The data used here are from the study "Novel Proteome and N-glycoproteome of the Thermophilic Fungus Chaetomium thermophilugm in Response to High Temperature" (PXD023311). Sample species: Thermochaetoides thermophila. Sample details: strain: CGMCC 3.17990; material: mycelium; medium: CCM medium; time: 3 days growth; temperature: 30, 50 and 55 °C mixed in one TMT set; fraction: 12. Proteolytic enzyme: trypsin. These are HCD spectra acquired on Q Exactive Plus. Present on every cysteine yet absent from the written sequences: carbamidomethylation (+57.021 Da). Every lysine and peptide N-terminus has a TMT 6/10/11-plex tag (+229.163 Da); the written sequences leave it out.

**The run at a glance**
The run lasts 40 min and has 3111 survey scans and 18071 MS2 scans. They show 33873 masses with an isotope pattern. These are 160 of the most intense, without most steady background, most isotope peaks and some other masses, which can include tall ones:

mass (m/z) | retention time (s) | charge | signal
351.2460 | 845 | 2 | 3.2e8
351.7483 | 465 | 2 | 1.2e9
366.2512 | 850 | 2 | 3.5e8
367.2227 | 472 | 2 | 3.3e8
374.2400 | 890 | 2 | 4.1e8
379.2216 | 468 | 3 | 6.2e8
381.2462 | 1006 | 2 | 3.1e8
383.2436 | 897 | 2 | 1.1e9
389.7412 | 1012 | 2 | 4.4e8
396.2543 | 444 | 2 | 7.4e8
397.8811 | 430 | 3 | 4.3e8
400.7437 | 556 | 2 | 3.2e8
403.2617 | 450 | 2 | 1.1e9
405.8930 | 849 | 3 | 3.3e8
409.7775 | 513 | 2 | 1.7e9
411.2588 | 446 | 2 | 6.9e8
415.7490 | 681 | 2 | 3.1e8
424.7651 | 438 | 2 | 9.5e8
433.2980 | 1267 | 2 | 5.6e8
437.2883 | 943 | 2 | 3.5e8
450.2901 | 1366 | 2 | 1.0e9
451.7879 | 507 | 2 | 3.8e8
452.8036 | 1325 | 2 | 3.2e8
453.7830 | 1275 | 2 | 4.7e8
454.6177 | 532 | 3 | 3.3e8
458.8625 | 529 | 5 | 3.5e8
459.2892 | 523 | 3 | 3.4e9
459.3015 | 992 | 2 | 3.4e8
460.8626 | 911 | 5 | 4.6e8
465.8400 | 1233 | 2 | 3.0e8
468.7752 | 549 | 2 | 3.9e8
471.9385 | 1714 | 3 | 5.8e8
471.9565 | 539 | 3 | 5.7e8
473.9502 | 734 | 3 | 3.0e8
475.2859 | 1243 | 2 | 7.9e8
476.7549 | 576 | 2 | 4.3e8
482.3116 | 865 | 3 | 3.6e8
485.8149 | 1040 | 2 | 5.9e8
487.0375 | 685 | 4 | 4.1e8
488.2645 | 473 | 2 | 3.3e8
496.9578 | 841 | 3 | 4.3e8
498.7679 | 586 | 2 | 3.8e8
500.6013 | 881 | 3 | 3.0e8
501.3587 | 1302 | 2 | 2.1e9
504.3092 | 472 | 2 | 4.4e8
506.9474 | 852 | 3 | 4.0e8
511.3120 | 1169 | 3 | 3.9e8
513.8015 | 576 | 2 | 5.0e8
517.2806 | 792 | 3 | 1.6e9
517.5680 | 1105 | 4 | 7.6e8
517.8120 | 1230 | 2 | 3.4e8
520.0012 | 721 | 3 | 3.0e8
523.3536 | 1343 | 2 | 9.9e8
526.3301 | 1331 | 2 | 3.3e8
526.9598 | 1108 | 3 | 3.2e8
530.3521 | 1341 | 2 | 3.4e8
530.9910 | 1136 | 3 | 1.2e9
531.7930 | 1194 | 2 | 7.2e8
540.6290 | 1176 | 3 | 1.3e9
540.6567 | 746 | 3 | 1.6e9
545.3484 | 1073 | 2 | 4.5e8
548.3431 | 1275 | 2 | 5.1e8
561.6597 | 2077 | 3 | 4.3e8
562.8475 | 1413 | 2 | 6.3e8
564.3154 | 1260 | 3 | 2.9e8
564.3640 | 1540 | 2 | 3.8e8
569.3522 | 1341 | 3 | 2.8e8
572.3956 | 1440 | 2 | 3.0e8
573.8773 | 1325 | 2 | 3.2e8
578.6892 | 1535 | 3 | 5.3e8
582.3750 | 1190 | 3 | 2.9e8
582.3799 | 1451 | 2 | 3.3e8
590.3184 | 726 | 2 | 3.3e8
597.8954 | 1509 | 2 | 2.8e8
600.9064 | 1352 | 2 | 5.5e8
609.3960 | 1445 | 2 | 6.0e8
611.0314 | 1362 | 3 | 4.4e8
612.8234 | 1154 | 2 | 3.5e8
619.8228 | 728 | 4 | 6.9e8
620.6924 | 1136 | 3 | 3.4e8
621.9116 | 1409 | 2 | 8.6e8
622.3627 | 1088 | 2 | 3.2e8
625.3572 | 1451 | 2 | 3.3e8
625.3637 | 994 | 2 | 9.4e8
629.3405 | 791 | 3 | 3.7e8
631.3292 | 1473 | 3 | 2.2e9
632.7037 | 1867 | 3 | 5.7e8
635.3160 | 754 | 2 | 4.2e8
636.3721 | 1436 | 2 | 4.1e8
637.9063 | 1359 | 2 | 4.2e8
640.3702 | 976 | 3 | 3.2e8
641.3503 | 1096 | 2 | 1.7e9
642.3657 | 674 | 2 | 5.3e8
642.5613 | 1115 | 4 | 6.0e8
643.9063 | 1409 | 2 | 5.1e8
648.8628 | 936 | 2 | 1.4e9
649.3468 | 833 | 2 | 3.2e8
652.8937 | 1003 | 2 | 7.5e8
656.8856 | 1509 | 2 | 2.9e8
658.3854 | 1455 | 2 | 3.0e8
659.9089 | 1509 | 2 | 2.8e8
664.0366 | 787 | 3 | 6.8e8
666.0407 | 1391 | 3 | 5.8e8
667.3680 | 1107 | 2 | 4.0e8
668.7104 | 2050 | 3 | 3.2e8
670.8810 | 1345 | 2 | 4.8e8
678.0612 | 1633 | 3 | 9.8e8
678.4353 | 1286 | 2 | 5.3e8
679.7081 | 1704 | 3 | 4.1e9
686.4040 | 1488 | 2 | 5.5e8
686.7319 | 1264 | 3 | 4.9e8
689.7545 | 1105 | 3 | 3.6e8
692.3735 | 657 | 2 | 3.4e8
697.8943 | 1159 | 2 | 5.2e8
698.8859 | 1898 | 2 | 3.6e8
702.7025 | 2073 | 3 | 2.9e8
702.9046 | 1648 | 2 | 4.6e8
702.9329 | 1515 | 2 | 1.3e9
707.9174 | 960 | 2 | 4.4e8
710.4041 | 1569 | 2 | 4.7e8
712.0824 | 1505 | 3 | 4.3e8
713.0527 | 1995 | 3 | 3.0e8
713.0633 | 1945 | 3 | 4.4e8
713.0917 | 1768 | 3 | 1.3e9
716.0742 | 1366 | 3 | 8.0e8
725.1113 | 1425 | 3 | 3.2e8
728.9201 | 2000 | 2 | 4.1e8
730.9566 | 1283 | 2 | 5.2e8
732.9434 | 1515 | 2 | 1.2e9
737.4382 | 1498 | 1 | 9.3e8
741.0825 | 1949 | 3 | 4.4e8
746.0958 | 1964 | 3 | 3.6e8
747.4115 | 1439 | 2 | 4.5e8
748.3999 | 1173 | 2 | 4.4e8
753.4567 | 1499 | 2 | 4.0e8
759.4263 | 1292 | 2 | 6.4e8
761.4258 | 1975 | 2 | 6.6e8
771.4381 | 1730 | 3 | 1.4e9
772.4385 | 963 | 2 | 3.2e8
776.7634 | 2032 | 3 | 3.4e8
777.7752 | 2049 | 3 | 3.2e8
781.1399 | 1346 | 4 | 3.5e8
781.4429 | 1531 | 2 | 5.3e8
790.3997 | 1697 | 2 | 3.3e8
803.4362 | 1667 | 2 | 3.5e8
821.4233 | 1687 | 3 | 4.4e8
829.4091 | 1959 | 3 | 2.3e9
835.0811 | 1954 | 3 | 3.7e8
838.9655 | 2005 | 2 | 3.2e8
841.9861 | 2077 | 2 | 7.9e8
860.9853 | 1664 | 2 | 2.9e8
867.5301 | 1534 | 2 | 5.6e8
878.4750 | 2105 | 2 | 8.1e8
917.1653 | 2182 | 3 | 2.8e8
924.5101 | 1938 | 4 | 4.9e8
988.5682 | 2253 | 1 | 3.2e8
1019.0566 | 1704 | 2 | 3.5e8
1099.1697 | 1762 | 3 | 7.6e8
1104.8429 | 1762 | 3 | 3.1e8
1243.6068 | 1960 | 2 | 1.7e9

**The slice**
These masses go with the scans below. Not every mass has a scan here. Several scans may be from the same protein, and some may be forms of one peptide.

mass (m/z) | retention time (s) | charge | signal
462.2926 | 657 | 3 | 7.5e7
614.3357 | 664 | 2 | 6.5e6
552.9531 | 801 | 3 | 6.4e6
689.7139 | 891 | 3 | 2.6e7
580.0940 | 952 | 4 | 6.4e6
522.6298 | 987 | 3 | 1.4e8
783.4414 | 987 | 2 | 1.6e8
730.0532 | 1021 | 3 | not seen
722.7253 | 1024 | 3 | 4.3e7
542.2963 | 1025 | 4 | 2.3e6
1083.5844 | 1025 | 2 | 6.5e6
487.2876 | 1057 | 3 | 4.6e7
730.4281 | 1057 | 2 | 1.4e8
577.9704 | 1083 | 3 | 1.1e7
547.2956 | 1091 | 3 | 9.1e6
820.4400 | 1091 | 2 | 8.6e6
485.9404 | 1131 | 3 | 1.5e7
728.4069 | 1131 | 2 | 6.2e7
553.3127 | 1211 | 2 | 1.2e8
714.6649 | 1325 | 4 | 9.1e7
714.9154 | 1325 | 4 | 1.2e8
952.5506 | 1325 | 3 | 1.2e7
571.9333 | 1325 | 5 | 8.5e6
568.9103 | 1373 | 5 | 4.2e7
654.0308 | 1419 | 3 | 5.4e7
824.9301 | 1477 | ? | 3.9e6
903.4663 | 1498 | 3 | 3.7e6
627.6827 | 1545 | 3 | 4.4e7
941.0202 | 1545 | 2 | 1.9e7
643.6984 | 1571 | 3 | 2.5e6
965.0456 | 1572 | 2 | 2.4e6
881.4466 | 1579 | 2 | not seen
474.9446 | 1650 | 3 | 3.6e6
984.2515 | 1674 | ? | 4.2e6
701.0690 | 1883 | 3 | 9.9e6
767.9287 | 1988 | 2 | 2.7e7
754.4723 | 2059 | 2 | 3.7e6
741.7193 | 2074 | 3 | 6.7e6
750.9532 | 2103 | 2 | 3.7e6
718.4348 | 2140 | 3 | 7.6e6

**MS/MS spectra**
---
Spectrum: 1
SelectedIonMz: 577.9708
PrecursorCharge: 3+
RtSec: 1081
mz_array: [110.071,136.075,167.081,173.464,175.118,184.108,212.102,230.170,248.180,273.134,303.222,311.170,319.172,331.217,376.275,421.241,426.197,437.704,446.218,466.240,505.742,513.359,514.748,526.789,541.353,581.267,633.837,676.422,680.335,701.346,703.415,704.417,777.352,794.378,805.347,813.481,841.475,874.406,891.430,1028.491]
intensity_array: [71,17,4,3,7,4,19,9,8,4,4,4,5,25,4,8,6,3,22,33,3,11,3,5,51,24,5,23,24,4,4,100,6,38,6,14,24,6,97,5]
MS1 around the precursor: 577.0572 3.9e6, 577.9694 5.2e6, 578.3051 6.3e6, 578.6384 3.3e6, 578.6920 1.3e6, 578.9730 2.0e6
Peak assignments:
b4+ 704.417
y8+ 891.430
H immonium 110.071
b3+ 541.353
y7+ 794.378
y4+ 466.240
b1+ 331.217
b5+ 841.475
y6+ 680.335
y5+ 581.267
a4+ 676.422
y8++ 446.218
PN internal 212.102
Y immonium 136.075
a5+ 813.481
a3+ 513.359
whole tag 230.170
b5++ 421.241
y1+ 175.118
y7-NH3+ 777.352
y8-NH3+ 874.406
PNVD internal 426.197
y3+ 319.172
b7++ 526.789
y9+ 1028.491
b9++ 633.837
PNV internal 311.170
PN-CO internal 184.108
y12++ 701.346
a1+ 303.222
y9-H2O++ 505.742
y9++ 514.748
y8-NH3++ 437.704
Proposed peptides:
* TPIYHPNVDFSGR, probability 99%
From: Ubiquitin-conjugating enzyme E2 2 (CTHT_0059150, G0SD69, Chaetomium thermophilum)

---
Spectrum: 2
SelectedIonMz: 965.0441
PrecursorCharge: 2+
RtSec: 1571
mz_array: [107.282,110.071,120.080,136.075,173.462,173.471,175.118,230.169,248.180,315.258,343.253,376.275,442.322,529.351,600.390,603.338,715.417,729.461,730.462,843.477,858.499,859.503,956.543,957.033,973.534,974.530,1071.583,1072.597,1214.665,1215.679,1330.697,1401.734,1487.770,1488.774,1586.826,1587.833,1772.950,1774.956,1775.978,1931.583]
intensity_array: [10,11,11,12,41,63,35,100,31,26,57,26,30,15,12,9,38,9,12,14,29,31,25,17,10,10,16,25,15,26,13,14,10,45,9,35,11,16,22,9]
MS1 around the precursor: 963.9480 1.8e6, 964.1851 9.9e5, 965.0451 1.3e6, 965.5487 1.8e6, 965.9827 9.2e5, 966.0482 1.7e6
Peak assignments:
whole tag 230.169
b1+ 343.253
b5+ 715.417
y1+ 175.118
y7+ isotope 859.503
b2+ 442.322
y7+ 858.499
a1+ 315.258
b7+ 956.543
b8+ 1071.583
y10+ 1214.665
b3+ 529.351
b6+ 843.477
b4+ 600.390
y8+ isotope 974.530
y8+ 973.534
y13+ 1487.770
y6+ 729.461
y14+ 1586.826
Proposed peptides:
* IVSADQIDETQIVIR, probability 99%
From: Pre-mRNA-processing protein 45 (CTHT_0061180, G0SF87, Chaetomium thermophilum)

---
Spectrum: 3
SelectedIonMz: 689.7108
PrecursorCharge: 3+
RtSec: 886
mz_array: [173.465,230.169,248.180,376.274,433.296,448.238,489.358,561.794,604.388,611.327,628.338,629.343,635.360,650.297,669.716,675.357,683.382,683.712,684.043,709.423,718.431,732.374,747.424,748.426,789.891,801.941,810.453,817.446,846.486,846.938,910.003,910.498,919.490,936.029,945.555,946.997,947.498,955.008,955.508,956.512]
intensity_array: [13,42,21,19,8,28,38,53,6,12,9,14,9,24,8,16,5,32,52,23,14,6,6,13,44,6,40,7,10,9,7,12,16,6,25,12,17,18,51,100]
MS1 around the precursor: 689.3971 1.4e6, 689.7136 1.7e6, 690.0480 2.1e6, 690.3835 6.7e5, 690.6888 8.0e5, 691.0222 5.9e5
Peak assignments:
b5++ 561.794
prec-NH3+++ 684.043
b9++ 789.891
whole tag 230.169
y10++ 810.453
y2+ 489.358
prec-H2O+++ 683.712
b1+ 448.238
y6+ 945.555
b3+ 650.297
y8++ 709.423
y1+ 376.274
b7++ 675.357
y4+ 718.431
b6++ 611.327
y5+ 846.486
b8++ 732.374
y10-NH3++ 801.941
y3+ 604.388
Proposed peptides:
* W[Dioxidation]SDKDVQNDIK, probability 90%
From: Endoplasmic reticulum chaperone BiP (CTHT_0044200, G0S916, Chaetomium thermophilum)

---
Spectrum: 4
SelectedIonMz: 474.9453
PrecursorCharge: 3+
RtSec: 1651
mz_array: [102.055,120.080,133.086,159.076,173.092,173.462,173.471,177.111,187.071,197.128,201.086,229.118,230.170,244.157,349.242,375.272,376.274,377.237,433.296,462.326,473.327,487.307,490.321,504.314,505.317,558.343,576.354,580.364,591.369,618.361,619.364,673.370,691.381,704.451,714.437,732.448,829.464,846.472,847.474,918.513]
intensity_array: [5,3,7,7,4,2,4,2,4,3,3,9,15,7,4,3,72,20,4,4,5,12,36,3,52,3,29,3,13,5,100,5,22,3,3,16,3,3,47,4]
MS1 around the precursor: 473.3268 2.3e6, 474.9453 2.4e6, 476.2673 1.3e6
Peak assignments:
b3+ 619.364
y1+ 376.274
y2+ 505.317
b5+ 847.474
b2+ 490.321
y3+ 576.354
y4+ 691.381
b1+ 377.237
b4+ 732.448
whole tag 230.170
a3+ 591.369
y2-H2O+ 487.307
LD internal 229.118
DA-CO internal 159.076
y2-H2O++ 244.157
E immonium 102.055
y4-H2O+ 673.370
a1+ 349.242
AE-CO internal 173.092
a2+ 462.326
DA internal 187.071
b6+ 918.513
AE internal 201.086
b5-H2O+ 829.464
F immonium 120.080
a4+ 704.451
b4-H2O+ 714.437
y3-H2O+ 558.343
Proposed peptides:
* FLELDAEK, probability 99%
From: Methyltransferase type 11 domain-containing protein (CTHT_0062290, G0SE37, Chaetomium thermophilum)

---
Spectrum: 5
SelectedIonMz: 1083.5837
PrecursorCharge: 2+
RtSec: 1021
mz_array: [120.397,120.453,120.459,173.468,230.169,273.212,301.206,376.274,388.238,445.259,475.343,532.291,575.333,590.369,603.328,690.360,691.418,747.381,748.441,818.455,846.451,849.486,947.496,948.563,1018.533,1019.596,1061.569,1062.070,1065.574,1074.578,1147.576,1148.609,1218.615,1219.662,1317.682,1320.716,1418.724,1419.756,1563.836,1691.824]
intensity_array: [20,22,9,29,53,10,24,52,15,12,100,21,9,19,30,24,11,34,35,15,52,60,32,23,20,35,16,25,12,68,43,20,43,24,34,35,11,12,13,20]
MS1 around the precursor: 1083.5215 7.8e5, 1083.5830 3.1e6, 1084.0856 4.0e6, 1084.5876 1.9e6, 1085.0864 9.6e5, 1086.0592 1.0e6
Peak assignments:
y2+ 475.343
prec-H2O++ 1074.578
y6+ 849.486
whole tag 230.169
b8+ 846.451
y1+ 376.274
b11+ 1147.576
b12+ 1218.615
y5+ 748.441
y11+ 1320.716
y8+ 1019.596
b7+ 747.381
b13+ 1317.682
b9+ 947.496
b5+ 603.328
b1+ 301.206
y10+ 1219.662
b6+ 690.360
b4+ 532.291
b17+ 1691.824
b10+ 1018.533
y3+ 590.369
b2+ 388.238
a8+ 818.455
y14+ 1563.836
b3+ 445.259
y4+ 691.418
b14+ 1418.724
a1+ 273.212
a5+ 575.333
Proposed peptides:
* ASGSASGVTAEAVTGTDVK, probability 99%
From: Signal peptidase complex subunit 2 (CTHT_0009190, G0S091, Chaetomium thermophilum)

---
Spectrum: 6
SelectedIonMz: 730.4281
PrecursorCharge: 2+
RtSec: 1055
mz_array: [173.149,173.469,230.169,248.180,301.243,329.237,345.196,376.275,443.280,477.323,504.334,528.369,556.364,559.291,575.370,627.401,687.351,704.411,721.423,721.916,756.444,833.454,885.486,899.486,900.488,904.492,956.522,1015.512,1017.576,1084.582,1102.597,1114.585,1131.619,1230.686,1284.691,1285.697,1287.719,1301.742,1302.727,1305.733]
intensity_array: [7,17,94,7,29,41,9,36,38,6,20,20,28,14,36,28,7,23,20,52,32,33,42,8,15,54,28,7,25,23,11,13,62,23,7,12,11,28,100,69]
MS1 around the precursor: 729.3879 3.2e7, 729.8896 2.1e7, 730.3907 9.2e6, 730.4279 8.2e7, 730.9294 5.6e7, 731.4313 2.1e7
Peak assignments:
whole tag 230.169
y8+ 1131.619
y6+ 904.492
prec-NH3++ 721.916
b6+ 885.486
b1+ 329.237
b2+ 443.280
y3+ 575.370
y1+ 376.275
y5+ 833.454
b5+ 756.444
a1+ 301.243
b3+ 556.364
b4+ 627.401
b7+ 956.522
y7+ 1017.576
y4+ 704.411
b8+ 1084.582
prec-H2O++ 721.423
y2+ 504.334
a3+ 528.369
y8-NH3+ 1114.585
Proposed peptides:
* VNLAEEAQK, probability 99%
From: Redoxin domain-containing protein (CTHT_0017520, G0S2K2, Chaetomium thermophilum)

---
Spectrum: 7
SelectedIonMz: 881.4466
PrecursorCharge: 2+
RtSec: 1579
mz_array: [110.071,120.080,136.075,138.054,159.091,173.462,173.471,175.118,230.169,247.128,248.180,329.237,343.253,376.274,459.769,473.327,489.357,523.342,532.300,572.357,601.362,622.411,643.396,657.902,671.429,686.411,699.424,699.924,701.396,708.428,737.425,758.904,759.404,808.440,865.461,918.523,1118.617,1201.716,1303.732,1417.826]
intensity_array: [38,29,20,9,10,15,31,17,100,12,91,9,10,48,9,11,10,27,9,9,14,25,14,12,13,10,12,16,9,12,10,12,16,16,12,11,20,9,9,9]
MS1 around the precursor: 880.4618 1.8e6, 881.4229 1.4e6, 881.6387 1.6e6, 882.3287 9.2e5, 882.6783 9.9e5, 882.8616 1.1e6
Peak assignments: no assignments
Proposed peptides: not identified

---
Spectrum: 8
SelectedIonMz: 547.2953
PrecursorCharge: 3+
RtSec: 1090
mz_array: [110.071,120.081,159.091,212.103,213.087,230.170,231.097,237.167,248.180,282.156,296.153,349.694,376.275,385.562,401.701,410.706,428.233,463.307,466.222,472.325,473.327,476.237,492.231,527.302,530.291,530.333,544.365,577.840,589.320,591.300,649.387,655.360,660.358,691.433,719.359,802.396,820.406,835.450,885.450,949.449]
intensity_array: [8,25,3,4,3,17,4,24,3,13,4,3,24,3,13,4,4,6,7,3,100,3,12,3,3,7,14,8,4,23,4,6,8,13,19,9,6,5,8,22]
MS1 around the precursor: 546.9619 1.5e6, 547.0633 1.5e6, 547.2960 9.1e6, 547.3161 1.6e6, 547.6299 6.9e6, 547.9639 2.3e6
Peak assignments:
y2+ 473.327
F immonium 120.081
y2++ 237.167
y1+ 376.275
b3+ 591.300
b6+ 949.449
b4+ 719.359
whole tag 230.170
y3+ 544.365
y4+ 691.433
b2+ 492.231
b5-H2O+ 802.396
b6-CH4SO+ 885.450
b5+ 820.406
b4-CH4SO+ 655.360
TE internal 231.097
b2-CH4SO+ 428.233
TE-H2O internal 213.087
b3-CH4SO+ 527.302
Proposed peptides:
* M[Oxidation]DVQTEFAPK, probability 99%
From: Oxidoreductase-like protein (CTHT_0016700, G0S2C0, Chaetomium thermophilum)

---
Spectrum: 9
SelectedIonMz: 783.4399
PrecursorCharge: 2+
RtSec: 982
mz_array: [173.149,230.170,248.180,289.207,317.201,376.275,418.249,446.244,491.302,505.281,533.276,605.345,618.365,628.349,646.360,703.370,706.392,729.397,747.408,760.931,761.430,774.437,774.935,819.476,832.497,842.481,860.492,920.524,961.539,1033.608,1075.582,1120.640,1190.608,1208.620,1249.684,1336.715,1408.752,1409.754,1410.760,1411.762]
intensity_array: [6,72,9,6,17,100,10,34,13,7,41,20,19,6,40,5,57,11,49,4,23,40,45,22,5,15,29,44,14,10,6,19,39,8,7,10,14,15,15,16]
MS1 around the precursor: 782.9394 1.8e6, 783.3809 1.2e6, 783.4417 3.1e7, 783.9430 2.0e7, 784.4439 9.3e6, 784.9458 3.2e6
Peak assignments:
y1+ 376.275
whole tag 230.170
y4+ 706.392
b5+ 747.408
prec-NH3++ 774.935
y6+ 920.524
b3+ 533.276
prec-H2O++ 774.437
b4+ 646.360
b9+ 1190.608
b2+ 446.244
b6+ 860.492
y5+ 819.476
y3+ 605.345
a4+ 618.365
y8+ 1120.640
b1+ 317.201
b6-H2O+ 842.481
b7+ 961.539
y2+ 491.302
b5-H2O+ 729.397
y7+ 1033.608
a2+ 418.249
y9+ 1249.684
a3+ 505.281
b8+ 1075.582
b4-H2O+ 628.349
a1+ 289.207
a6+ 832.497
Proposed peptides:
* SESITITNDK, probability 99%
From: Endoplasmic reticulum chaperone BiP (CTHT_0044200, G0S916, Chaetomium thermophilum)

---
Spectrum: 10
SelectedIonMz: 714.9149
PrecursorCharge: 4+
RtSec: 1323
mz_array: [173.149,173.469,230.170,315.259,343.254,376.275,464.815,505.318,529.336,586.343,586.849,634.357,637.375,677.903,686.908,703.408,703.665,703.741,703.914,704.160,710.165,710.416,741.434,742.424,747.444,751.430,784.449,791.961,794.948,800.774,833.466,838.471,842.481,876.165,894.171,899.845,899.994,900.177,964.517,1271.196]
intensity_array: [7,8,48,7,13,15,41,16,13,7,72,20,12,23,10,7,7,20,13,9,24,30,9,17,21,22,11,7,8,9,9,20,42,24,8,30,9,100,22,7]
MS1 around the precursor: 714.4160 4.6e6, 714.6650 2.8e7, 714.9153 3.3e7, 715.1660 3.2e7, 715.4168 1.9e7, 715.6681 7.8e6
Peak assignments:
b6++ 586.849
whole tag 230.170
y10++ 842.481
b4++ 464.815
prec-NH3++++ 710.416
prec-H2O++++ 710.165
y7++ 677.903
b9++ 751.430
y12++ 964.517
y4+ 747.444
b12+++ 703.741
y15+++ 838.471
y3+ 634.357
y8++ 742.424
y2+ 505.318
y1+ 376.275
b5++ 529.336
b1+ 343.254
b7++ 637.375
b14+++ 784.449
b8++ 686.908
y11++ 899.994
y14+++ 800.774
b13+++ 741.434
b10++ 794.948
a1+ 315.259
y9++ 791.961
Proposed peptides:
* ILKDEDTVESYKIEEK picked at isotope +1, probability 99%
From: UV excision repair protein RAD23 (CTHT_0025730, G0S673, Chaetomium thermophilum)

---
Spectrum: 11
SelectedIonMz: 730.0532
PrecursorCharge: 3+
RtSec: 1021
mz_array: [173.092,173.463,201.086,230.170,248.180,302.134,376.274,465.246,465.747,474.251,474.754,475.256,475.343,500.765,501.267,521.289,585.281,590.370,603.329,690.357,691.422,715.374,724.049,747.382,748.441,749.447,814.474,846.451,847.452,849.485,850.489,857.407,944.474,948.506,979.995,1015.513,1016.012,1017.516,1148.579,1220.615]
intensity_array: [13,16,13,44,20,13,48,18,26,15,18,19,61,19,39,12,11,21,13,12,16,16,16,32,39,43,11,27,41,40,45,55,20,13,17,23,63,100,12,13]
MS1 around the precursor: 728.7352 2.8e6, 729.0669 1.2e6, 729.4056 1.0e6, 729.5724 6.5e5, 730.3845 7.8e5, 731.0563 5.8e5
Relative to scan 5, this peptide measures about 21.98 Da heavier. Recurring here: scan 5's b7+, b8+, y1+, y2+, y3+, y4+, y5+ and y6+.
Peak assignments:
y2+ 475.343
y1+ 376.274
whole tag 230.170
y6+ 849.485
y5+ 748.441
b7+ 747.382
b8+ 846.451
y3+ 590.370
y18++ 944.474
prec-H2O+++ 724.049
y4+ 691.422
b5+ 603.329
b6+ 690.357
Proposed peptides:
* ASGSASGVTAEAVTGTDVK plus a sodium ion in place of a proton (+21.982 Da), site not determined, probability 90%
From: Signal peptidase complex subunit 2 (CTHT_0009190, G0S091, Chaetomium thermophilum)

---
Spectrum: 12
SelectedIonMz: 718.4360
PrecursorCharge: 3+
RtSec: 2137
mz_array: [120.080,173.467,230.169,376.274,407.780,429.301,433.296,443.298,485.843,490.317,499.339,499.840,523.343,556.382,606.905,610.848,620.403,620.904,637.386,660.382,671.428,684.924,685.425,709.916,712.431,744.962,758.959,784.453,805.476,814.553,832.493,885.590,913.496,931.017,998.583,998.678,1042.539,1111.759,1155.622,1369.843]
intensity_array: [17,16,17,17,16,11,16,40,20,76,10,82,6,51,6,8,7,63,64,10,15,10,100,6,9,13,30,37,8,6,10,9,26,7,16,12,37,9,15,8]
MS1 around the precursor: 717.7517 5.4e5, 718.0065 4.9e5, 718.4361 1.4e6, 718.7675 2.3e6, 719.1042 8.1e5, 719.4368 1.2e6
Peak assignments:
b8++ 685.425
b5++ 499.840
y3+ 490.317
y4+ 637.386
b7++ 620.904
b6++ 556.382
b4++ 443.298
y5+ 784.453
y7+ 1042.539
b9++ 758.959
y6+ 913.496
F immonium 120.080
y1+ 376.274
whole tag 230.169
y2+ 433.296
b3++ 407.780
y8+ 1155.622
b5+ 998.678
b10++ 832.493
b4+ 885.590
prec-H2O+++ 712.431
b6+ 1111.759
b8+ 1369.843
b3+ 814.553
Proposed peptides:
* KVQALIEEFFGGK, probability 99%
From: Endoplasmic reticulum chaperone BiP (CTHT_0044200, G0S916, Chaetomium thermophilum)

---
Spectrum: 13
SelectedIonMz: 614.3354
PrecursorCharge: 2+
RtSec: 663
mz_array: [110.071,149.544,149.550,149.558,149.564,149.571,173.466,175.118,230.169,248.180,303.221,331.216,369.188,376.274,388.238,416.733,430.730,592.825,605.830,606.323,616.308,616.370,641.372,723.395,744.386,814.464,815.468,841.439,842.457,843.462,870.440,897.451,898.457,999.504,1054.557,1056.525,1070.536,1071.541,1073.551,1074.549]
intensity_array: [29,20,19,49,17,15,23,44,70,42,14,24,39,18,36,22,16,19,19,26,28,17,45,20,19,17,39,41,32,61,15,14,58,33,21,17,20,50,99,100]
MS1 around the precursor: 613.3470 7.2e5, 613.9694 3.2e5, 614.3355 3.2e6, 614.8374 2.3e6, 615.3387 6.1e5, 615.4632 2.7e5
Peak assignments:
whole tag 230.169
y1+ 175.118
y3-NH3+ 369.188
b2+ 388.238
b6+ 842.457
b1+ 331.216
a6+ 814.464
y8+ 897.451
a1+ 303.221
Proposed peptides:
* TGPPPYPNR, probability 75%
From: Pre-mRNA-processing protein 45 (CTHT_0061180, G0SF87, Chaetomium thermophilum), if the peptide is right

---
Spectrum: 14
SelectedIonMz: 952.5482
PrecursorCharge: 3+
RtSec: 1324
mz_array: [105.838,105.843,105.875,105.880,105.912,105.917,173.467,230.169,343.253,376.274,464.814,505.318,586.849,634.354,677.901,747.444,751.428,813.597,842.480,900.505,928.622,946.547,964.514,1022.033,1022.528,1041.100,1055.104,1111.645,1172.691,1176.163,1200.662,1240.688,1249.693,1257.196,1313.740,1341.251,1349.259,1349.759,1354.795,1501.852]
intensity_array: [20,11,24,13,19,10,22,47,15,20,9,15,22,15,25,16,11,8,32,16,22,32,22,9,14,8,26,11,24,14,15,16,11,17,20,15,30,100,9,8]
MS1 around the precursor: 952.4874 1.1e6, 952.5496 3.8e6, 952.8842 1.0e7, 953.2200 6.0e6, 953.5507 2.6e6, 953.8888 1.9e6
Peak assignments:
whole tag 230.169
y10++ 842.480
prec-H2O+++ 946.547
b12++ 1055.104
y7++ 677.901
b6+ 1172.691
b6++ 586.849
y12++ 964.514
b4+ 928.622
y1+ 376.274
y15++ 1257.196
b15++ 1240.688
y4+ 747.444
y2+ 505.318
y3+ 634.354
b1+ 343.253
y14++ 1200.662
y13++ isotope 1022.528
b14++ 1176.163
b13++ 1111.645
b9++ 751.428
b4++ 464.814
y13++ 1022.033
y7+ 1354.795
b3+ 813.597
b9+ 1501.852
Proposed peptides:
* ILKDEDTVESYKIEEK, probability 99%
From: UV excision repair protein RAD23 (CTHT_0025730, G0S673, Chaetomium thermophilum)

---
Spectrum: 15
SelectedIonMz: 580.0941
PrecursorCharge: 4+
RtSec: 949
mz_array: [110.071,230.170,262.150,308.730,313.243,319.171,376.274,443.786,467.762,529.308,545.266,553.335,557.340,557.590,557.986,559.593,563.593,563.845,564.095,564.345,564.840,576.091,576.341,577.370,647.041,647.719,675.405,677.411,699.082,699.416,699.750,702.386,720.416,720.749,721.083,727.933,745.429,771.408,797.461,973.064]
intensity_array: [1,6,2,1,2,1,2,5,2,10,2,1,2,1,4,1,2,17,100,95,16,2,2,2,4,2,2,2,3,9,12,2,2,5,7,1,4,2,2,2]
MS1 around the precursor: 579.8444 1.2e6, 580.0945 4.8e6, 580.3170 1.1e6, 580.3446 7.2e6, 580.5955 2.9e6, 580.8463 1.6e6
Peak assignments:
prec-CH4SO++++ 564.095
prec-CH4SO++++ isotope 564.345
whole tag 230.170
y1+ 376.274
y11+++ 647.719
y8++ 677.411
y6++ 577.370
y9++ 727.933
Proposed peptides:
* M[Oxidation]KETAESYLGKK, probability 90%
From: Endoplasmic reticulum chaperone BiP (CTHT_0044200, G0S916, Chaetomium thermophilum)

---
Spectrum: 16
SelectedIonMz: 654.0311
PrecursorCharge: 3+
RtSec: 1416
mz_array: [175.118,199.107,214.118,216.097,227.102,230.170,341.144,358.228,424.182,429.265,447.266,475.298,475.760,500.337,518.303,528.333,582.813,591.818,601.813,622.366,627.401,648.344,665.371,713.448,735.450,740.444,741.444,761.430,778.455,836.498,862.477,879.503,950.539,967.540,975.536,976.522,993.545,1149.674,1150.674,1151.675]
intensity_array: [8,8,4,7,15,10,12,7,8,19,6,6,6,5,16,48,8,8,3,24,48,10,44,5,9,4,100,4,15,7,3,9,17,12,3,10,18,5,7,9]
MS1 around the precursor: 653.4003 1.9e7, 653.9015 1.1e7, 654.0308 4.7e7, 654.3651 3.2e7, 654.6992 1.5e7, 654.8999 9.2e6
Peak assignments: no assignments
Proposed peptides: none found

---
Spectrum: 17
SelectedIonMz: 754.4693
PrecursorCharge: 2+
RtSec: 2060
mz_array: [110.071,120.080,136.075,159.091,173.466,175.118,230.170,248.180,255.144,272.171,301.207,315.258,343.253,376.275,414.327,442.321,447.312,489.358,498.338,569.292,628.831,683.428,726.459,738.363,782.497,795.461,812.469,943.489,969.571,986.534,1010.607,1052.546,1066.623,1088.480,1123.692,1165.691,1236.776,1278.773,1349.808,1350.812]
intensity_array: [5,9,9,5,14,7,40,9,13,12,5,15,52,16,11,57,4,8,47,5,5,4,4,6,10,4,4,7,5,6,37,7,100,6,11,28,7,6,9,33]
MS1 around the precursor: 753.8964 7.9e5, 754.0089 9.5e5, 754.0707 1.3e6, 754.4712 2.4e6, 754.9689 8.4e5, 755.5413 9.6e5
Peak assignments:
y10+ 1066.623
b2+ 442.321
b1+ 343.253
y4+ 498.338
whole tag 230.170
b8+ 1010.607
y11+ 1165.691
a1+ 315.258
y2-NH3+ 255.144
y2+ 272.171
b9+ 1123.692
a2+ 414.327
b6+ 782.497
b10+ 1236.776
y1+ 175.118
PSGVLD internal 569.292
y9+ 969.571
b5+ 683.428
Proposed peptides:
* LVPSGVLDLIPR, probability 99%
From: III C-methyltransferase-like protein (CTHT_0001170, G0RZ00, Chaetomium thermophilum)

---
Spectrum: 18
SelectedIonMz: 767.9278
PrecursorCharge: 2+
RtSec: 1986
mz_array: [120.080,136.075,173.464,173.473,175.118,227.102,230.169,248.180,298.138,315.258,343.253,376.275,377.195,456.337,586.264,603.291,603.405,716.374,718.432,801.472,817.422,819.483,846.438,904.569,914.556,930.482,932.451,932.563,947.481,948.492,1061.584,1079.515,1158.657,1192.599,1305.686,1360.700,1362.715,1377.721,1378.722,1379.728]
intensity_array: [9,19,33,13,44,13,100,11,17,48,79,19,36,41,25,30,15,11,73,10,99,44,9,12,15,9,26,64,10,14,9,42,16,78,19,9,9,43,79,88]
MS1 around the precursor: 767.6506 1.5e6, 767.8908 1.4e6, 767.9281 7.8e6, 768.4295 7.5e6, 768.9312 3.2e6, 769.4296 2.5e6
Peak assignments:
whole tag 230.169
y7+ 817.422
b1+ 343.253
y10+ 1192.599
b4+ 718.432
b6+ 932.563
a1+ 315.258
y1+ 175.118
b5+ 819.483
y9+ 1079.515
b2+ 456.337
y3+ 377.195
y5+ 603.291
y8+ 932.451
y5-NH3+ 586.264
PEA internal 298.138
b8+ 1158.657
b6-H2O+ 914.556
b3+ 603.405
PE internal 227.102
a6+ 904.569
y6+ 716.374
b5-H2O+ 801.472
F immonium 120.080
Proposed peptides:
* ILFDTLPEAMR, probability 99%
From: Importin N-terminal domain-containing protein (CTHT_0011710, G0S0Y8, Chaetomium thermophilum)

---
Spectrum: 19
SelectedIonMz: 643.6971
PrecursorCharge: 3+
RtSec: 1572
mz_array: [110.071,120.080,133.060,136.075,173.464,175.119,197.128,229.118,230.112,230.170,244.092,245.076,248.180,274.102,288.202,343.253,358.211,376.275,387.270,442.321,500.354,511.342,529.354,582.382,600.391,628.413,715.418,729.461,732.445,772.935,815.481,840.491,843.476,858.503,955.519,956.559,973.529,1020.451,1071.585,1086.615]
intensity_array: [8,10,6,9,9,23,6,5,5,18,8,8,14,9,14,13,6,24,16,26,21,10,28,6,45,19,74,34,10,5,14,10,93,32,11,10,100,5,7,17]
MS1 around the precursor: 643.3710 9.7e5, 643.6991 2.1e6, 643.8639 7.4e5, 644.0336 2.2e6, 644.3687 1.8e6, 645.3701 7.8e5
Same neutral mass as scan 2, in a different charge state and at about the same time. Recurring here: that scan's b5+, b6+, b7+, b8+, y1+, y6+, y7+ and y8+.
Peak assignments:
y8+ 973.529
b6+ 843.476
b5+ 715.418
b4+ 600.391
y6+ 729.461
y7+ 858.503
b3+ 529.354
b2+ 442.321
y1+ 175.119
y4+ 500.354
y5+ 628.413
whole tag 230.170
y9+ 1086.615
y3+ 387.270
a6+ 815.481
y2+ 288.202
b1+ 343.253
y8-H2O+ 955.519
b3-H2O+ 511.342
b7+ 956.559
y7-H2O+ 840.491
SAD internal 274.102
DE internal 245.076
DQ internal 244.092
b8+ 1071.585
b4-H2O+ 582.382
TQ internal 230.112
ID internal 229.118
Proposed peptides:
* IVSADQIDETQIVIR, probability 99%
From: Pre-mRNA-processing protein 45 (CTHT_0061180, G0SF87, Chaetomium thermophilum)

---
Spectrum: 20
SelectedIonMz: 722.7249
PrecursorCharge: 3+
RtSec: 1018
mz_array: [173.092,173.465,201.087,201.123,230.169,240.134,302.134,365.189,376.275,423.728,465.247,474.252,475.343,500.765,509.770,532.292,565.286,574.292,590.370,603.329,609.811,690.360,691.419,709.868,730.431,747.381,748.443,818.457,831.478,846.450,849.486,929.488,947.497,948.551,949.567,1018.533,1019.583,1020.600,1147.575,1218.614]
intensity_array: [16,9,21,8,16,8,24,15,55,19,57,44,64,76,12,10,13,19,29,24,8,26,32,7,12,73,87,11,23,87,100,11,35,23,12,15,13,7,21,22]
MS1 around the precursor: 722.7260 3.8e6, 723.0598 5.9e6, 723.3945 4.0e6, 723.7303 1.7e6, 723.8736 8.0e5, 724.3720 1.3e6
The same neutral mass as scan 5, at another charge and at about the same time. Shared peaks include scan 5's b12+, y1+, y2+, y3+, y4+, y5+, y6+ and y8+.
Peak assignments:
y6+ 849.486
y5+ 748.443
b8+ 846.450
b7+ 747.381
y2+ 475.343
y1+ 376.275
b9+ 947.497
y4+ 691.419
y3+ 590.370
b6+ 690.360
TAE internal 302.134
b5+ 603.329
y7+ 948.551
y6-H2O+ 831.478
b12+ 1218.614
b11+ 1147.575
AE internal 201.087
whole tag 230.169
TA internal 173.092
b10+ 1018.533
y8+ 1019.583
y5-H2O+ 730.431
b9-H2O+ 929.488
a8+ 818.457
b4+ 532.292
VT internal 201.123
Proposed peptides:
* ASGSASGVTAEAVTGTDVK, probability 99%
From: Signal peptidase complex subunit 2 (CTHT_0009190, G0S091, Chaetomium thermophilum)

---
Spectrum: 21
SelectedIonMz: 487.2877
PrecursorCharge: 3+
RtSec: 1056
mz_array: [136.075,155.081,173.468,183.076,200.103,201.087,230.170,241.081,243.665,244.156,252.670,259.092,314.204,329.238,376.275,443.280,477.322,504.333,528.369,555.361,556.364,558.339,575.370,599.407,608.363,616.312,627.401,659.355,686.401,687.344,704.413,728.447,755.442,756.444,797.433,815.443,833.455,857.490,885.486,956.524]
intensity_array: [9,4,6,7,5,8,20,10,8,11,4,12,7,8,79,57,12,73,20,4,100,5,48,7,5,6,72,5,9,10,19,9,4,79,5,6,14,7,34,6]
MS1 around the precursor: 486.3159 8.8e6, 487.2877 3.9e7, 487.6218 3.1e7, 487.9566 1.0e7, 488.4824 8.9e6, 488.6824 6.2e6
Same neutral mass as scan 6, at another charge and at about the same time. The peaks in common include scan 6's b5+, b6+, b7+, y1+, y2+, y3+, y4+ and y5+.
Peak assignments:
b3+ 556.364
y1+ 376.275
b5+ 756.444
y2+ 504.333
b4+ 627.401
b2+ 443.280
y3+ 575.370
b6+ 885.486
a3+ 528.369
whole tag 230.170
y4+ 704.413
y5+ 833.455
EE internal 259.092
y2-NH3++ 244.156
EE-H2O internal 241.081
a5+ 728.447
y4-H2O+ 686.401
AE internal 201.087
b1+ 329.238
AE-H2O internal 183.076
a4+ 599.407
a6+ 857.490
b7+ 956.524
y5-H2O+ 815.443
y3-NH3+ 558.339
AQ internal 200.103
y2++ 252.670
Proposed peptides:
* VNLAEEAQK, probability 99%
From: Redoxin domain-containing protein (CTHT_0017520, G0S2K2, Chaetomium thermophilum)

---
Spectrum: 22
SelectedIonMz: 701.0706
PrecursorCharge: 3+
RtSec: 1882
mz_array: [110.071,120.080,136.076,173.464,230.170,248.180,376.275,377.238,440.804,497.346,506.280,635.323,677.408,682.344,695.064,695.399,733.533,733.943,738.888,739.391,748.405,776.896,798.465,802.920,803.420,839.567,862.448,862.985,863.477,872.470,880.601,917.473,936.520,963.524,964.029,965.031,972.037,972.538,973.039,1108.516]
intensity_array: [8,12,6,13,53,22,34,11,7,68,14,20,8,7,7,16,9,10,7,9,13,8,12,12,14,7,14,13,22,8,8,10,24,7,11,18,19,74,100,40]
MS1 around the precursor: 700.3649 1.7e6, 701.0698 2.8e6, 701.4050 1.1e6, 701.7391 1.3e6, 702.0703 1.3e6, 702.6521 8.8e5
Peak assignments:
y4++ 497.346
whole tag 230.170
b7+ 1108.516
y1+ 376.275
b3+ 635.323
prec-NH3+++ 695.399
b5+ 862.448
b2+ 506.280
y10++ 862.985
b4+ 748.405
y9++ 798.465
F immonium 120.080
b1+ 377.238
y8++ 733.943
y2+ 733.533
y3+ 880.601
y3++ 440.804
prec-H2O+++ 695.064
Proposed peptides:
* FEELNMDLFKK, probability 99%
From: Endoplasmic reticulum chaperone BiP (CTHT_0044200, G0S916, Chaetomium thermophilum)

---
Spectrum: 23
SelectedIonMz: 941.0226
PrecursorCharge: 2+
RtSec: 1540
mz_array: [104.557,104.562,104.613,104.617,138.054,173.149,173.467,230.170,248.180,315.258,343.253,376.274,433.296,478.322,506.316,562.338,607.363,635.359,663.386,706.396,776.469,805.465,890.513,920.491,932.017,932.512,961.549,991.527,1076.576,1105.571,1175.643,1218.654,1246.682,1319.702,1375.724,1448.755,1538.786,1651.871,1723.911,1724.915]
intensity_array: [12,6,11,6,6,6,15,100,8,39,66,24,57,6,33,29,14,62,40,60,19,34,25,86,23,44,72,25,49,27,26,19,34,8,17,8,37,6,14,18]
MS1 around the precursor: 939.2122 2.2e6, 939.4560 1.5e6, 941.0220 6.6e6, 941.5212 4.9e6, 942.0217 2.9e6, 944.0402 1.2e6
Peak assignments:
whole tag 230.170
b6+ 920.491
y7+ 961.549
b1+ 343.253
b3+ 635.359
b4+ 706.396
y2+ 433.296
y8+ 1076.576
prec-NH3++ 932.512
y4+ 663.386
a1+ 315.258
y12+ 1538.786
y10+ 1246.682
b5+ 805.465
b2+ 506.316
y3+ 562.338
b8+ 1105.571
y9+ 1175.643
y6+ 890.513
b7+ 991.527
y1+ 376.274
prec-H2O++ 932.017
b9+ 1218.654
y5+ 776.469
y11+ 1375.724
a3+ 607.363
b11+ 1448.755
b10+ 1319.702
a2+ 478.322
Proposed peptides:
* IYEAVDANLTEGK, probability 99%
From: homoisocitrate dehydrogenase (CTHT_0055150, G0SBX6, Chaetomium thermophilum)

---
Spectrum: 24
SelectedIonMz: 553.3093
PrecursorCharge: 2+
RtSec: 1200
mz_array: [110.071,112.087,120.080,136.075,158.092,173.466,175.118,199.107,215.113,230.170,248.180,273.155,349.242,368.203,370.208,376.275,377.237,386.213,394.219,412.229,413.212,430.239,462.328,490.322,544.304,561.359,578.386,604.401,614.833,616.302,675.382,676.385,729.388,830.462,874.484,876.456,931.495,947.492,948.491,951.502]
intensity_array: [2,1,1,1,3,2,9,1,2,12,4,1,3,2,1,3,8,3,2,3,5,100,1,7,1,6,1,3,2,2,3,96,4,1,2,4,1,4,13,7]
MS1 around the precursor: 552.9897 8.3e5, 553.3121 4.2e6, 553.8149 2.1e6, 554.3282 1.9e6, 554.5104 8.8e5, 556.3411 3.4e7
Peak assignments:
y4+ 430.239
b4+ 676.385
whole tag 230.170
y1+ 175.118
b1+ 377.237
b2+ 490.322
b3+ 561.359
y4-NH3+ 413.212
y7+ 729.388
a1+ 349.242
y4-H2O+ 412.229
y1-NH3+ 158.092
b6+ 874.484
y2-NH3+ 215.113
y6+ 616.302
a2+ 462.328
F immonium 120.080
PT internal 199.107
R-NH3 immonium 112.087
prec-H2O++ 544.304
Proposed peptides:
* FLADPTGR, probability 90%
From: Redoxin domain-containing protein (CTHT_0017520, G0S2K2, Chaetomium thermophilum)

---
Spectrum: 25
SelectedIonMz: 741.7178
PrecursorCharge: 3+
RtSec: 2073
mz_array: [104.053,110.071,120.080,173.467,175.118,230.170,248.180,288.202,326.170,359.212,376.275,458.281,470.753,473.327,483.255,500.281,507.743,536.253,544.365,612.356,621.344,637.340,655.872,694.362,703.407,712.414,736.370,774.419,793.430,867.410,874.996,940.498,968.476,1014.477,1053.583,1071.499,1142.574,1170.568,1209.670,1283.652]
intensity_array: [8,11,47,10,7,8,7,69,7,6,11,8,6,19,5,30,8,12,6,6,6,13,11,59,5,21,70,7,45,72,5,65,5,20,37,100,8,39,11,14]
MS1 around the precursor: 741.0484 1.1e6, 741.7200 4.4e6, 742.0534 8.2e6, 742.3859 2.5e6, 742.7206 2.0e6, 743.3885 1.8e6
Peak assignments:
b7+ 1071.499
b5+ 867.410
b4+ 736.370
y2+ 288.202
y8+ 940.498
y6+ 694.362
F immonium 120.080
y7+ 793.430
b8+ 1170.568
y9+ 1053.583
y4+ 500.281
b6+ 1014.477
b9+ 1283.652
y5+ 637.340
y11+ 1209.670
H immonium 110.071
M immonium 104.053
b2+ 458.281
a8+ 1142.574
whole tag 230.170
y1+ 175.118
PDL internal 326.170
b3+ 621.344
b1+ 359.212
y8++ 470.753
y4-NH3+ 483.255
b15++ 968.476
Proposed peptides:
* EVYDMFGVLFVGHPDLR, probability 99%
From: NADH-ubiquinone oxidoreductase 30.4 kDa subunit-like protein (CTHT_0043400, G0S8U1, Chaetomium thermophilum)

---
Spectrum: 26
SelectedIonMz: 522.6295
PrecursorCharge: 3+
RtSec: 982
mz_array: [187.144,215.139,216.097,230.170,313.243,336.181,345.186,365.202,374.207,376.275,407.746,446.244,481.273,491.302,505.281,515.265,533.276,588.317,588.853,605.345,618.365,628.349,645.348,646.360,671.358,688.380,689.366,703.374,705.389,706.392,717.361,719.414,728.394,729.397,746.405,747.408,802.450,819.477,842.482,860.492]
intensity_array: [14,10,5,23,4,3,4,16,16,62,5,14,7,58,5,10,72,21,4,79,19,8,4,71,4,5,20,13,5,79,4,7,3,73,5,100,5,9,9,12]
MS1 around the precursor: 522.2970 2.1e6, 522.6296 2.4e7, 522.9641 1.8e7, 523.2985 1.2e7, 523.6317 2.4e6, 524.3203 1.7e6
Same neutral mass as scan 9, at another charge and at about the same time. Shared peaks include scan 9's b4+, b5+, b6+, y1+, y2+, y3+, y4+ and y5+.
Peak assignments:
b5+ 747.408
y4+ 706.392
y3+ 605.345
b5-H2O+ 729.397
b3+ 533.276
b4+ 646.360
y1+ 376.275
y2+ 491.302
whole tag 230.170
y3-NH3+ 588.317
y4-NH3+ 689.366
a4+ 618.365
IT-CO internal 187.144
b2+ 446.244
b6+ 860.492
IT internal 215.139
b3-H2O+ 515.265
y5+ 819.477
b6-H2O+ 842.482
b4-H2O+ 628.349
a5+ 719.414
TN internal 216.097
a3+ 505.281
y5-NH3+ 802.450
y4-H2O+ 688.380
y4-NH3++ 345.186
Proposed peptides:
* SESITITNDK, probability 99%
From: Endoplasmic reticulum chaperone BiP (CTHT_0044200, G0S916, Chaetomium thermophilum)

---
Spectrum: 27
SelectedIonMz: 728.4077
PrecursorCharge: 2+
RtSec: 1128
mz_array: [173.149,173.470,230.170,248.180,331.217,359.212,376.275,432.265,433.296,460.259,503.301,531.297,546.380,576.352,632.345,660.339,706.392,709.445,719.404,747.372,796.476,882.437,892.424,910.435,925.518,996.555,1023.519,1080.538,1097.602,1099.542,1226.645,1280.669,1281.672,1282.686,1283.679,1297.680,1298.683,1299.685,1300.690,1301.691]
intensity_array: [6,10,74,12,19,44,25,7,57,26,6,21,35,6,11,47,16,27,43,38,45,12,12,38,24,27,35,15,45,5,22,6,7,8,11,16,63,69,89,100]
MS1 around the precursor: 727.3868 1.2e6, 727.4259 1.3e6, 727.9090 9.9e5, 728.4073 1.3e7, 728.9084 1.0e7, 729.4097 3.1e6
Peak assignments:
whole tag 230.170
y2+ 433.296
b4+ 660.339
y5+ 796.476
y8+ 1097.602
b1+ 359.212
prec-H2O++ 719.404
b5+ 747.372
b6+ 910.435
b7+ 1023.519
y3+ 546.380
y7+ 996.555
y4+ 709.445
b2+ 460.259
y1+ 376.275
y6+ 925.518
b3+ 531.297
a1+ 331.217
b8+ 1080.538
b6-H2O+ 892.424
a6+ 882.437
a4+ 632.345
a2+ 432.265
a3+ 503.301
Proposed peptides:
* ETAESYLGK, probability 99%
From: Endoplasmic reticulum chaperone BiP (CTHT_0044200, G0S916, Chaetomium thermophilum)

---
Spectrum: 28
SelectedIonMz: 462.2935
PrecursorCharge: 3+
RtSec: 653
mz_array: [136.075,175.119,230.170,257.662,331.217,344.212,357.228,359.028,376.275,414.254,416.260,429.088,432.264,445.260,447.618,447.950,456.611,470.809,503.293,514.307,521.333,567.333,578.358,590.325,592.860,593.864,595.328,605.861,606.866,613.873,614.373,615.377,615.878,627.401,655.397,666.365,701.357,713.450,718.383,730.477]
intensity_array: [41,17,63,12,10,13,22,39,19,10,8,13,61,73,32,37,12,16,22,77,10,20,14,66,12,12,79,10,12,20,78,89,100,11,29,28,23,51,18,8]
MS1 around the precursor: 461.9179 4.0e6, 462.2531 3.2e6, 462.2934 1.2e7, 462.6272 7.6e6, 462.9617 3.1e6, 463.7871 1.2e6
Peak assignments:
b2+ 445.260
whole tag 230.170
y4-NH3+ 713.450
b4+ 655.397
y4-NH3++ 357.228
y1+ 376.275
y6++ 470.809
b1+ 344.212
a4+ 627.401
y7++ 521.333
y4+ 730.477
Proposed peptides:
* NTPIPTRK, probability 98%
From: Endoplasmic reticulum chaperone BiP (CTHT_0044200, G0S916, Chaetomium thermophilum)

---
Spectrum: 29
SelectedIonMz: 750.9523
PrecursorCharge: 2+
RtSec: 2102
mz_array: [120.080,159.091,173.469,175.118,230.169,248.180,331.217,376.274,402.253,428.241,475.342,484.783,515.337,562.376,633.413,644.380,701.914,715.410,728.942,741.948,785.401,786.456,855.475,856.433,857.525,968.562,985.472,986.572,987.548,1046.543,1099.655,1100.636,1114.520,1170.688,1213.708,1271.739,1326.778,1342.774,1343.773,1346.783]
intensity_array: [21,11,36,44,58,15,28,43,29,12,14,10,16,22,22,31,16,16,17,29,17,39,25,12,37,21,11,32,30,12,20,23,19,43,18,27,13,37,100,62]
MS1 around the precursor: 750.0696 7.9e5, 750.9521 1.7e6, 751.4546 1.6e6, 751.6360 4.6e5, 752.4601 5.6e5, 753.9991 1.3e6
Peak assignments:
whole tag 230.169
y1+ 175.118
b10+ 1170.688
b6+ 786.456
y8+ 857.525
y9+ 986.572
b4+ 644.380
y3+ 402.253
prec-H2O++ 741.948
y2+ 331.217
y9-H2O+ 968.562
b9+ 1099.655
b3+ 515.337
b5+ 715.410
b11+ 1326.778
y9-H2O++ 484.783
Proposed peptides:
* SVVEAALLSARR, probability 60%
From: rRNA methyltransferase 1, mitochondrial (CTHT_0051720, G0SDG7, Chaetomium thermophilum), if the peptide is right

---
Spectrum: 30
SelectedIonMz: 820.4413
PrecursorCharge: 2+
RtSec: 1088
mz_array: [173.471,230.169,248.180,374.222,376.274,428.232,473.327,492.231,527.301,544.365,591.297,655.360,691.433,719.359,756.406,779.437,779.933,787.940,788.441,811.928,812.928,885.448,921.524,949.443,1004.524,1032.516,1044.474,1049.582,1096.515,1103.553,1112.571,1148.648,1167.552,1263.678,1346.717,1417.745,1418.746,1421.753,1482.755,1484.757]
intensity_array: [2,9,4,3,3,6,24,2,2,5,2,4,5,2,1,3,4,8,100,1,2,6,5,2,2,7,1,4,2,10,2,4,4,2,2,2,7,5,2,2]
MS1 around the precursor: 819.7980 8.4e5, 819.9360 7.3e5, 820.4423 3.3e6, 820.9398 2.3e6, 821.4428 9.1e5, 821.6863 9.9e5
Same neutral mass as scan 8, at another charge and at about the same time. Recurring here: scan 8's b2+, b3+, b4+, b6+, y1+, y2+, y3+ and y4+.
Peak assignments:
prec-CH4SO++ 788.441
y2+ 473.327
b8-CH4SO+ 1103.553
whole tag 230.169
b7-CH4SO+ 1032.516
b2-CH4SO+ 428.232
b6-CH4SO+ 885.448
y3+ 544.365
y4+ 691.433
y6+ 921.524
b4-CH4SO+ 655.360
b8+ 1167.552
y8+ 1148.648
y7+ 1049.582
y1+ 376.274
b2+ 492.231
b3-CH4SO+ 527.301
b7+ 1096.515
y9+ 1263.678
b6+ 949.443
b3+ 591.297
b4+ 719.359
b5-CH4SO+ 756.406
prec-NH3++ 811.928
Proposed peptides:
* M[Oxidation]DVQTEFAPK, probability 99%
From: Oxidoreductase-like protein (CTHT_0016700, G0S2C0, Chaetomium thermophilum)

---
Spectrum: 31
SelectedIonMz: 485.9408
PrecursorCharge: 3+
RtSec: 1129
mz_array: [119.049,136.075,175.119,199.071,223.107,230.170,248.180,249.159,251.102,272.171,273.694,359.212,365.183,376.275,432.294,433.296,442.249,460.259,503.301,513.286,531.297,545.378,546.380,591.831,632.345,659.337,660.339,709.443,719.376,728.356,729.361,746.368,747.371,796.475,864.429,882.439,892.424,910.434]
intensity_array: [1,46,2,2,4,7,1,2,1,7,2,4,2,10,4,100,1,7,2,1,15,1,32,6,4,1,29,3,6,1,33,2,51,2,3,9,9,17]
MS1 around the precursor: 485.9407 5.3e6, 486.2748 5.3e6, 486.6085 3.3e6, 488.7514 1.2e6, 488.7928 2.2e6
The same neutral mass as scan 27, in a different charge state and at about the same time. Shared peaks include scan 27's b4+, b5+, b6+, y1+, y2+, y3+, y4+ and y5+.
Peak assignments:
y2+ 433.296
b5+ 747.371
Y immonium 136.075
b5-H2O+ 729.361
y3+ 546.380
b4+ 660.339
b6+ 910.434
b3+ 531.297
y1+ 376.275
a6+ 882.439
b6-H2O+ 892.424
b2+ 460.259
whole tag 230.170
a5+ 719.376
SY-CO internal 223.107
a4+ 632.345
b1+ 359.212
y4+ 709.443
a3+ 503.301
y3++ 273.694
y5+ 796.475
b3-H2O+ 513.286
b2-H2O+ 442.249
SY internal 251.102
Proposed peptides:
* ETAESYLGK, probability 99%
From: Endoplasmic reticulum chaperone BiP (CTHT_0044200, G0S916, Chaetomium thermophilum)

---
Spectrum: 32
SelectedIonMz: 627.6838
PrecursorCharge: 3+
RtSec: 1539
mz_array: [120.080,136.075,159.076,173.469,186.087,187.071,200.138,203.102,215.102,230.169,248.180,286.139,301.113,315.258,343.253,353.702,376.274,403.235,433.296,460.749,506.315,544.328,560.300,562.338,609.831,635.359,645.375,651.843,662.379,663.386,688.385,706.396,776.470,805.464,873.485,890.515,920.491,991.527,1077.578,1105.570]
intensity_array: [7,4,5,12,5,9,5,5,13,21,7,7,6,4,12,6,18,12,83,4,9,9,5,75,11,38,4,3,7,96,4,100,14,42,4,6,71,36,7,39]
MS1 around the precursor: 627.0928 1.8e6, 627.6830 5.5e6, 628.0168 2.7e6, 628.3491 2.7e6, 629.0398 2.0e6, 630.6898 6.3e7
Same neutral mass as scan 23, in a different charge state and at about the same time. The peaks in common include scan 23's b7+, b8+, y1+, y2+, y3+, y4+, y5+ and y6+.
Peak assignments:
b4+ 706.396
y4+ 663.386
y2+ 433.296
y3+ 562.338
b6+ 920.491
b5+ 805.464
b8+ 1105.570
b3+ 635.359
b7+ 991.527
whole tag 230.169
y1+ 376.274
y5+ 776.470
VD internal 215.102
b1+ 343.253
DA internal 187.071
y3-H2O+ 544.328
b2+ 506.315
a8+ 1077.578
AVD internal 286.139
y6+ 890.515
DAN internal 301.113
AN internal 186.087
DA-CO internal 159.076
b4-H2O+ 688.385
Y immonium 136.075
y6-NH3+ 873.485
a1+ 315.258
y4-H2O+ 645.375
Proposed peptides:
* IYEAVDANLTEGK, probability 99%
From: homoisocitrate dehydrogenase (CTHT_0055150, G0SBX6, Chaetomium thermophilum)

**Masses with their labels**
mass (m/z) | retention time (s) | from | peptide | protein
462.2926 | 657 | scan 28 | NTPIPTRK | Endoplasmic reticulum chaperone BiP (G0S916)
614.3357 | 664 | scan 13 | TGPPPYPNR (uncertain) | Pre-mRNA-processing protein 45 (G0SF87), if the peptide is right
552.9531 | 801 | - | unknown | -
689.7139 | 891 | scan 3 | W[Dioxidation]SDKDVQNDIK | Endoplasmic reticulum chaperone BiP (G0S916)
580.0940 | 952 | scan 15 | M[Oxidation]KETAESYLGKK | Endoplasmic reticulum chaperone BiP (G0S916)
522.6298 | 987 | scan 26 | SESITITNDK | Endoplasmic reticulum chaperone BiP (G0S916)
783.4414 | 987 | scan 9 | SESITITNDK | Endoplasmic reticulum chaperone BiP (G0S916)
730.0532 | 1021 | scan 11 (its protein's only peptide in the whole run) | ASGSASGVTAEAVTGTDVK with a sodium ion in place of a proton (+21.982 Da) (unlocalised) | Signal peptidase complex subunit 2 (G0S091) (rests on one peptide)
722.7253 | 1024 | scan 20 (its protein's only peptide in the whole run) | ASGSASGVTAEAVTGTDVK | Signal peptidase complex subunit 2 (G0S091) (rests on one peptide)
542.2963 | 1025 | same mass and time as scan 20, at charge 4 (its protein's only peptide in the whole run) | ASGSASGVTAEAVTGTDVK | Signal peptidase complex subunit 2 (G0S091) (rests on one peptide)
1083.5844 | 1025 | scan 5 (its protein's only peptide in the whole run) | ASGSASGVTAEAVTGTDVK | Signal peptidase complex subunit 2 (G0S091) (rests on one peptide)
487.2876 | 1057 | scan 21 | VNLAEEAQK | Redoxin domain-containing protein (G0S2K2)
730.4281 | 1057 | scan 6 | VNLAEEAQK | Redoxin domain-containing protein (G0S2K2)
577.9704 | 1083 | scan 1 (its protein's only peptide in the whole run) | TPIYHPNVDFSGR | Ubiquitin-conjugating enzyme E2 2 (G0SD69) (rests on one peptide)
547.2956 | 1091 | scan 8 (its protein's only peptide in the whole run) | M[Oxidation]DVQTEFAPK | Oxidoreductase-like protein (G0S2C0) (rests on one peptide)
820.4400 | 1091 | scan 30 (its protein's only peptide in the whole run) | M[Oxidation]DVQTEFAPK | Oxidoreductase-like protein (G0S2C0) (rests on one peptide)
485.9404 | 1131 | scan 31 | ETAESYLGK | Endoplasmic reticulum chaperone BiP (G0S916)
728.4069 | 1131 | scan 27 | ETAESYLGK | Endoplasmic reticulum chaperone BiP (G0S916)
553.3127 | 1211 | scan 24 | FLADPTGR | Redoxin domain-containing protein (G0S2K2)
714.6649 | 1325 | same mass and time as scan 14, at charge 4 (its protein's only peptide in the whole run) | ILKDEDTVESYKIEEK | UV excision repair protein RAD23 (G0S673) (rests on one peptide)
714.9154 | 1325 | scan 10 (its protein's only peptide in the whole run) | ILKDEDTVESYKIEEK picked at isotope +1 | UV excision repair protein RAD23 (G0S673) (rests on one peptide)
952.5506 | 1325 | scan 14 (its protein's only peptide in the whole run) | ILKDEDTVESYKIEEK | UV excision repair protein RAD23 (G0S673) (rests on one peptide)
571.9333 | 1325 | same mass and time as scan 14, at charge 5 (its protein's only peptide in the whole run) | ILKDEDTVESYKIEEK | UV excision repair protein RAD23 (G0S673) (rests on one peptide)
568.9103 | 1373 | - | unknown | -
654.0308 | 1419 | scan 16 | unknown | -
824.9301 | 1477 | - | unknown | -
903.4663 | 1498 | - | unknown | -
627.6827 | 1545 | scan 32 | IYEAVDANLTEGK | homoisocitrate dehydrogenase (G0SBX6)
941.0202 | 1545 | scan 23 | IYEAVDANLTEGK | homoisocitrate dehydrogenase (G0SBX6)
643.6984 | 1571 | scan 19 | IVSADQIDETQIVIR | Pre-mRNA-processing protein 45 (G0SF87)
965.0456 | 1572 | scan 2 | IVSADQIDETQIVIR | Pre-mRNA-processing protein 45 (G0SF87)
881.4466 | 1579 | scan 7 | unknown | -
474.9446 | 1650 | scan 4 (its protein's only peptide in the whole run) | FLELDAEK | Methyltransferase type 11 domain-containing protein (G0SE37) (rests on one peptide)
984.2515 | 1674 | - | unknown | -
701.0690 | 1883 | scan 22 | FEELNMDLFKK | Endoplasmic reticulum chaperone BiP (G0S916)
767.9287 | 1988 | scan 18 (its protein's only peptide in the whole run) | ILFDTLPEAMR | Importin N-terminal domain-containing protein (G0S0Y8) (rests on one peptide)
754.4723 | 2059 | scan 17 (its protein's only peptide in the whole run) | LVPSGVLDLIPR | III C-methyltransferase-like protein (G0RZ00) (rests on one peptide)
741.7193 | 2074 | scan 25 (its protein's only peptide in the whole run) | EVYDMFGVLFVGHPDLR | NADH-ubiquinone oxidoreductase 30.4 kDa subunit-like protein (G0S8U1) (rests on one peptide)
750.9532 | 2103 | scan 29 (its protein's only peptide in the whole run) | SVVEAALLSARR (uncertain) | rRNA methyltransferase 1, mitochondrial (G0SDG7), if the peptide is right (rests on one peptide)
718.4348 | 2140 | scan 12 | KVQALIEEFFGGK | Endoplasmic reticulum chaperone BiP (G0S916)

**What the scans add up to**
- Scans 3, 9, 12, 15, 22, 26, 27, 28 and 31: 7 peptides of Endoplasmic reticulum chaperone BiP (CTHT_0044200, G0S916, Chaetomium thermophilum). These scans cover residues 114-124, 163-174, 337-347, 380-392, 450-457 and 531-540 of its 664 residues.
- Scans 6, 21 and 24: 2 peptides of Redoxin domain-containing protein (CTHT_0017520, G0S2K2, Chaetomium thermophilum). These scans cover residues 63-71 and 136-143 of its 206 residues.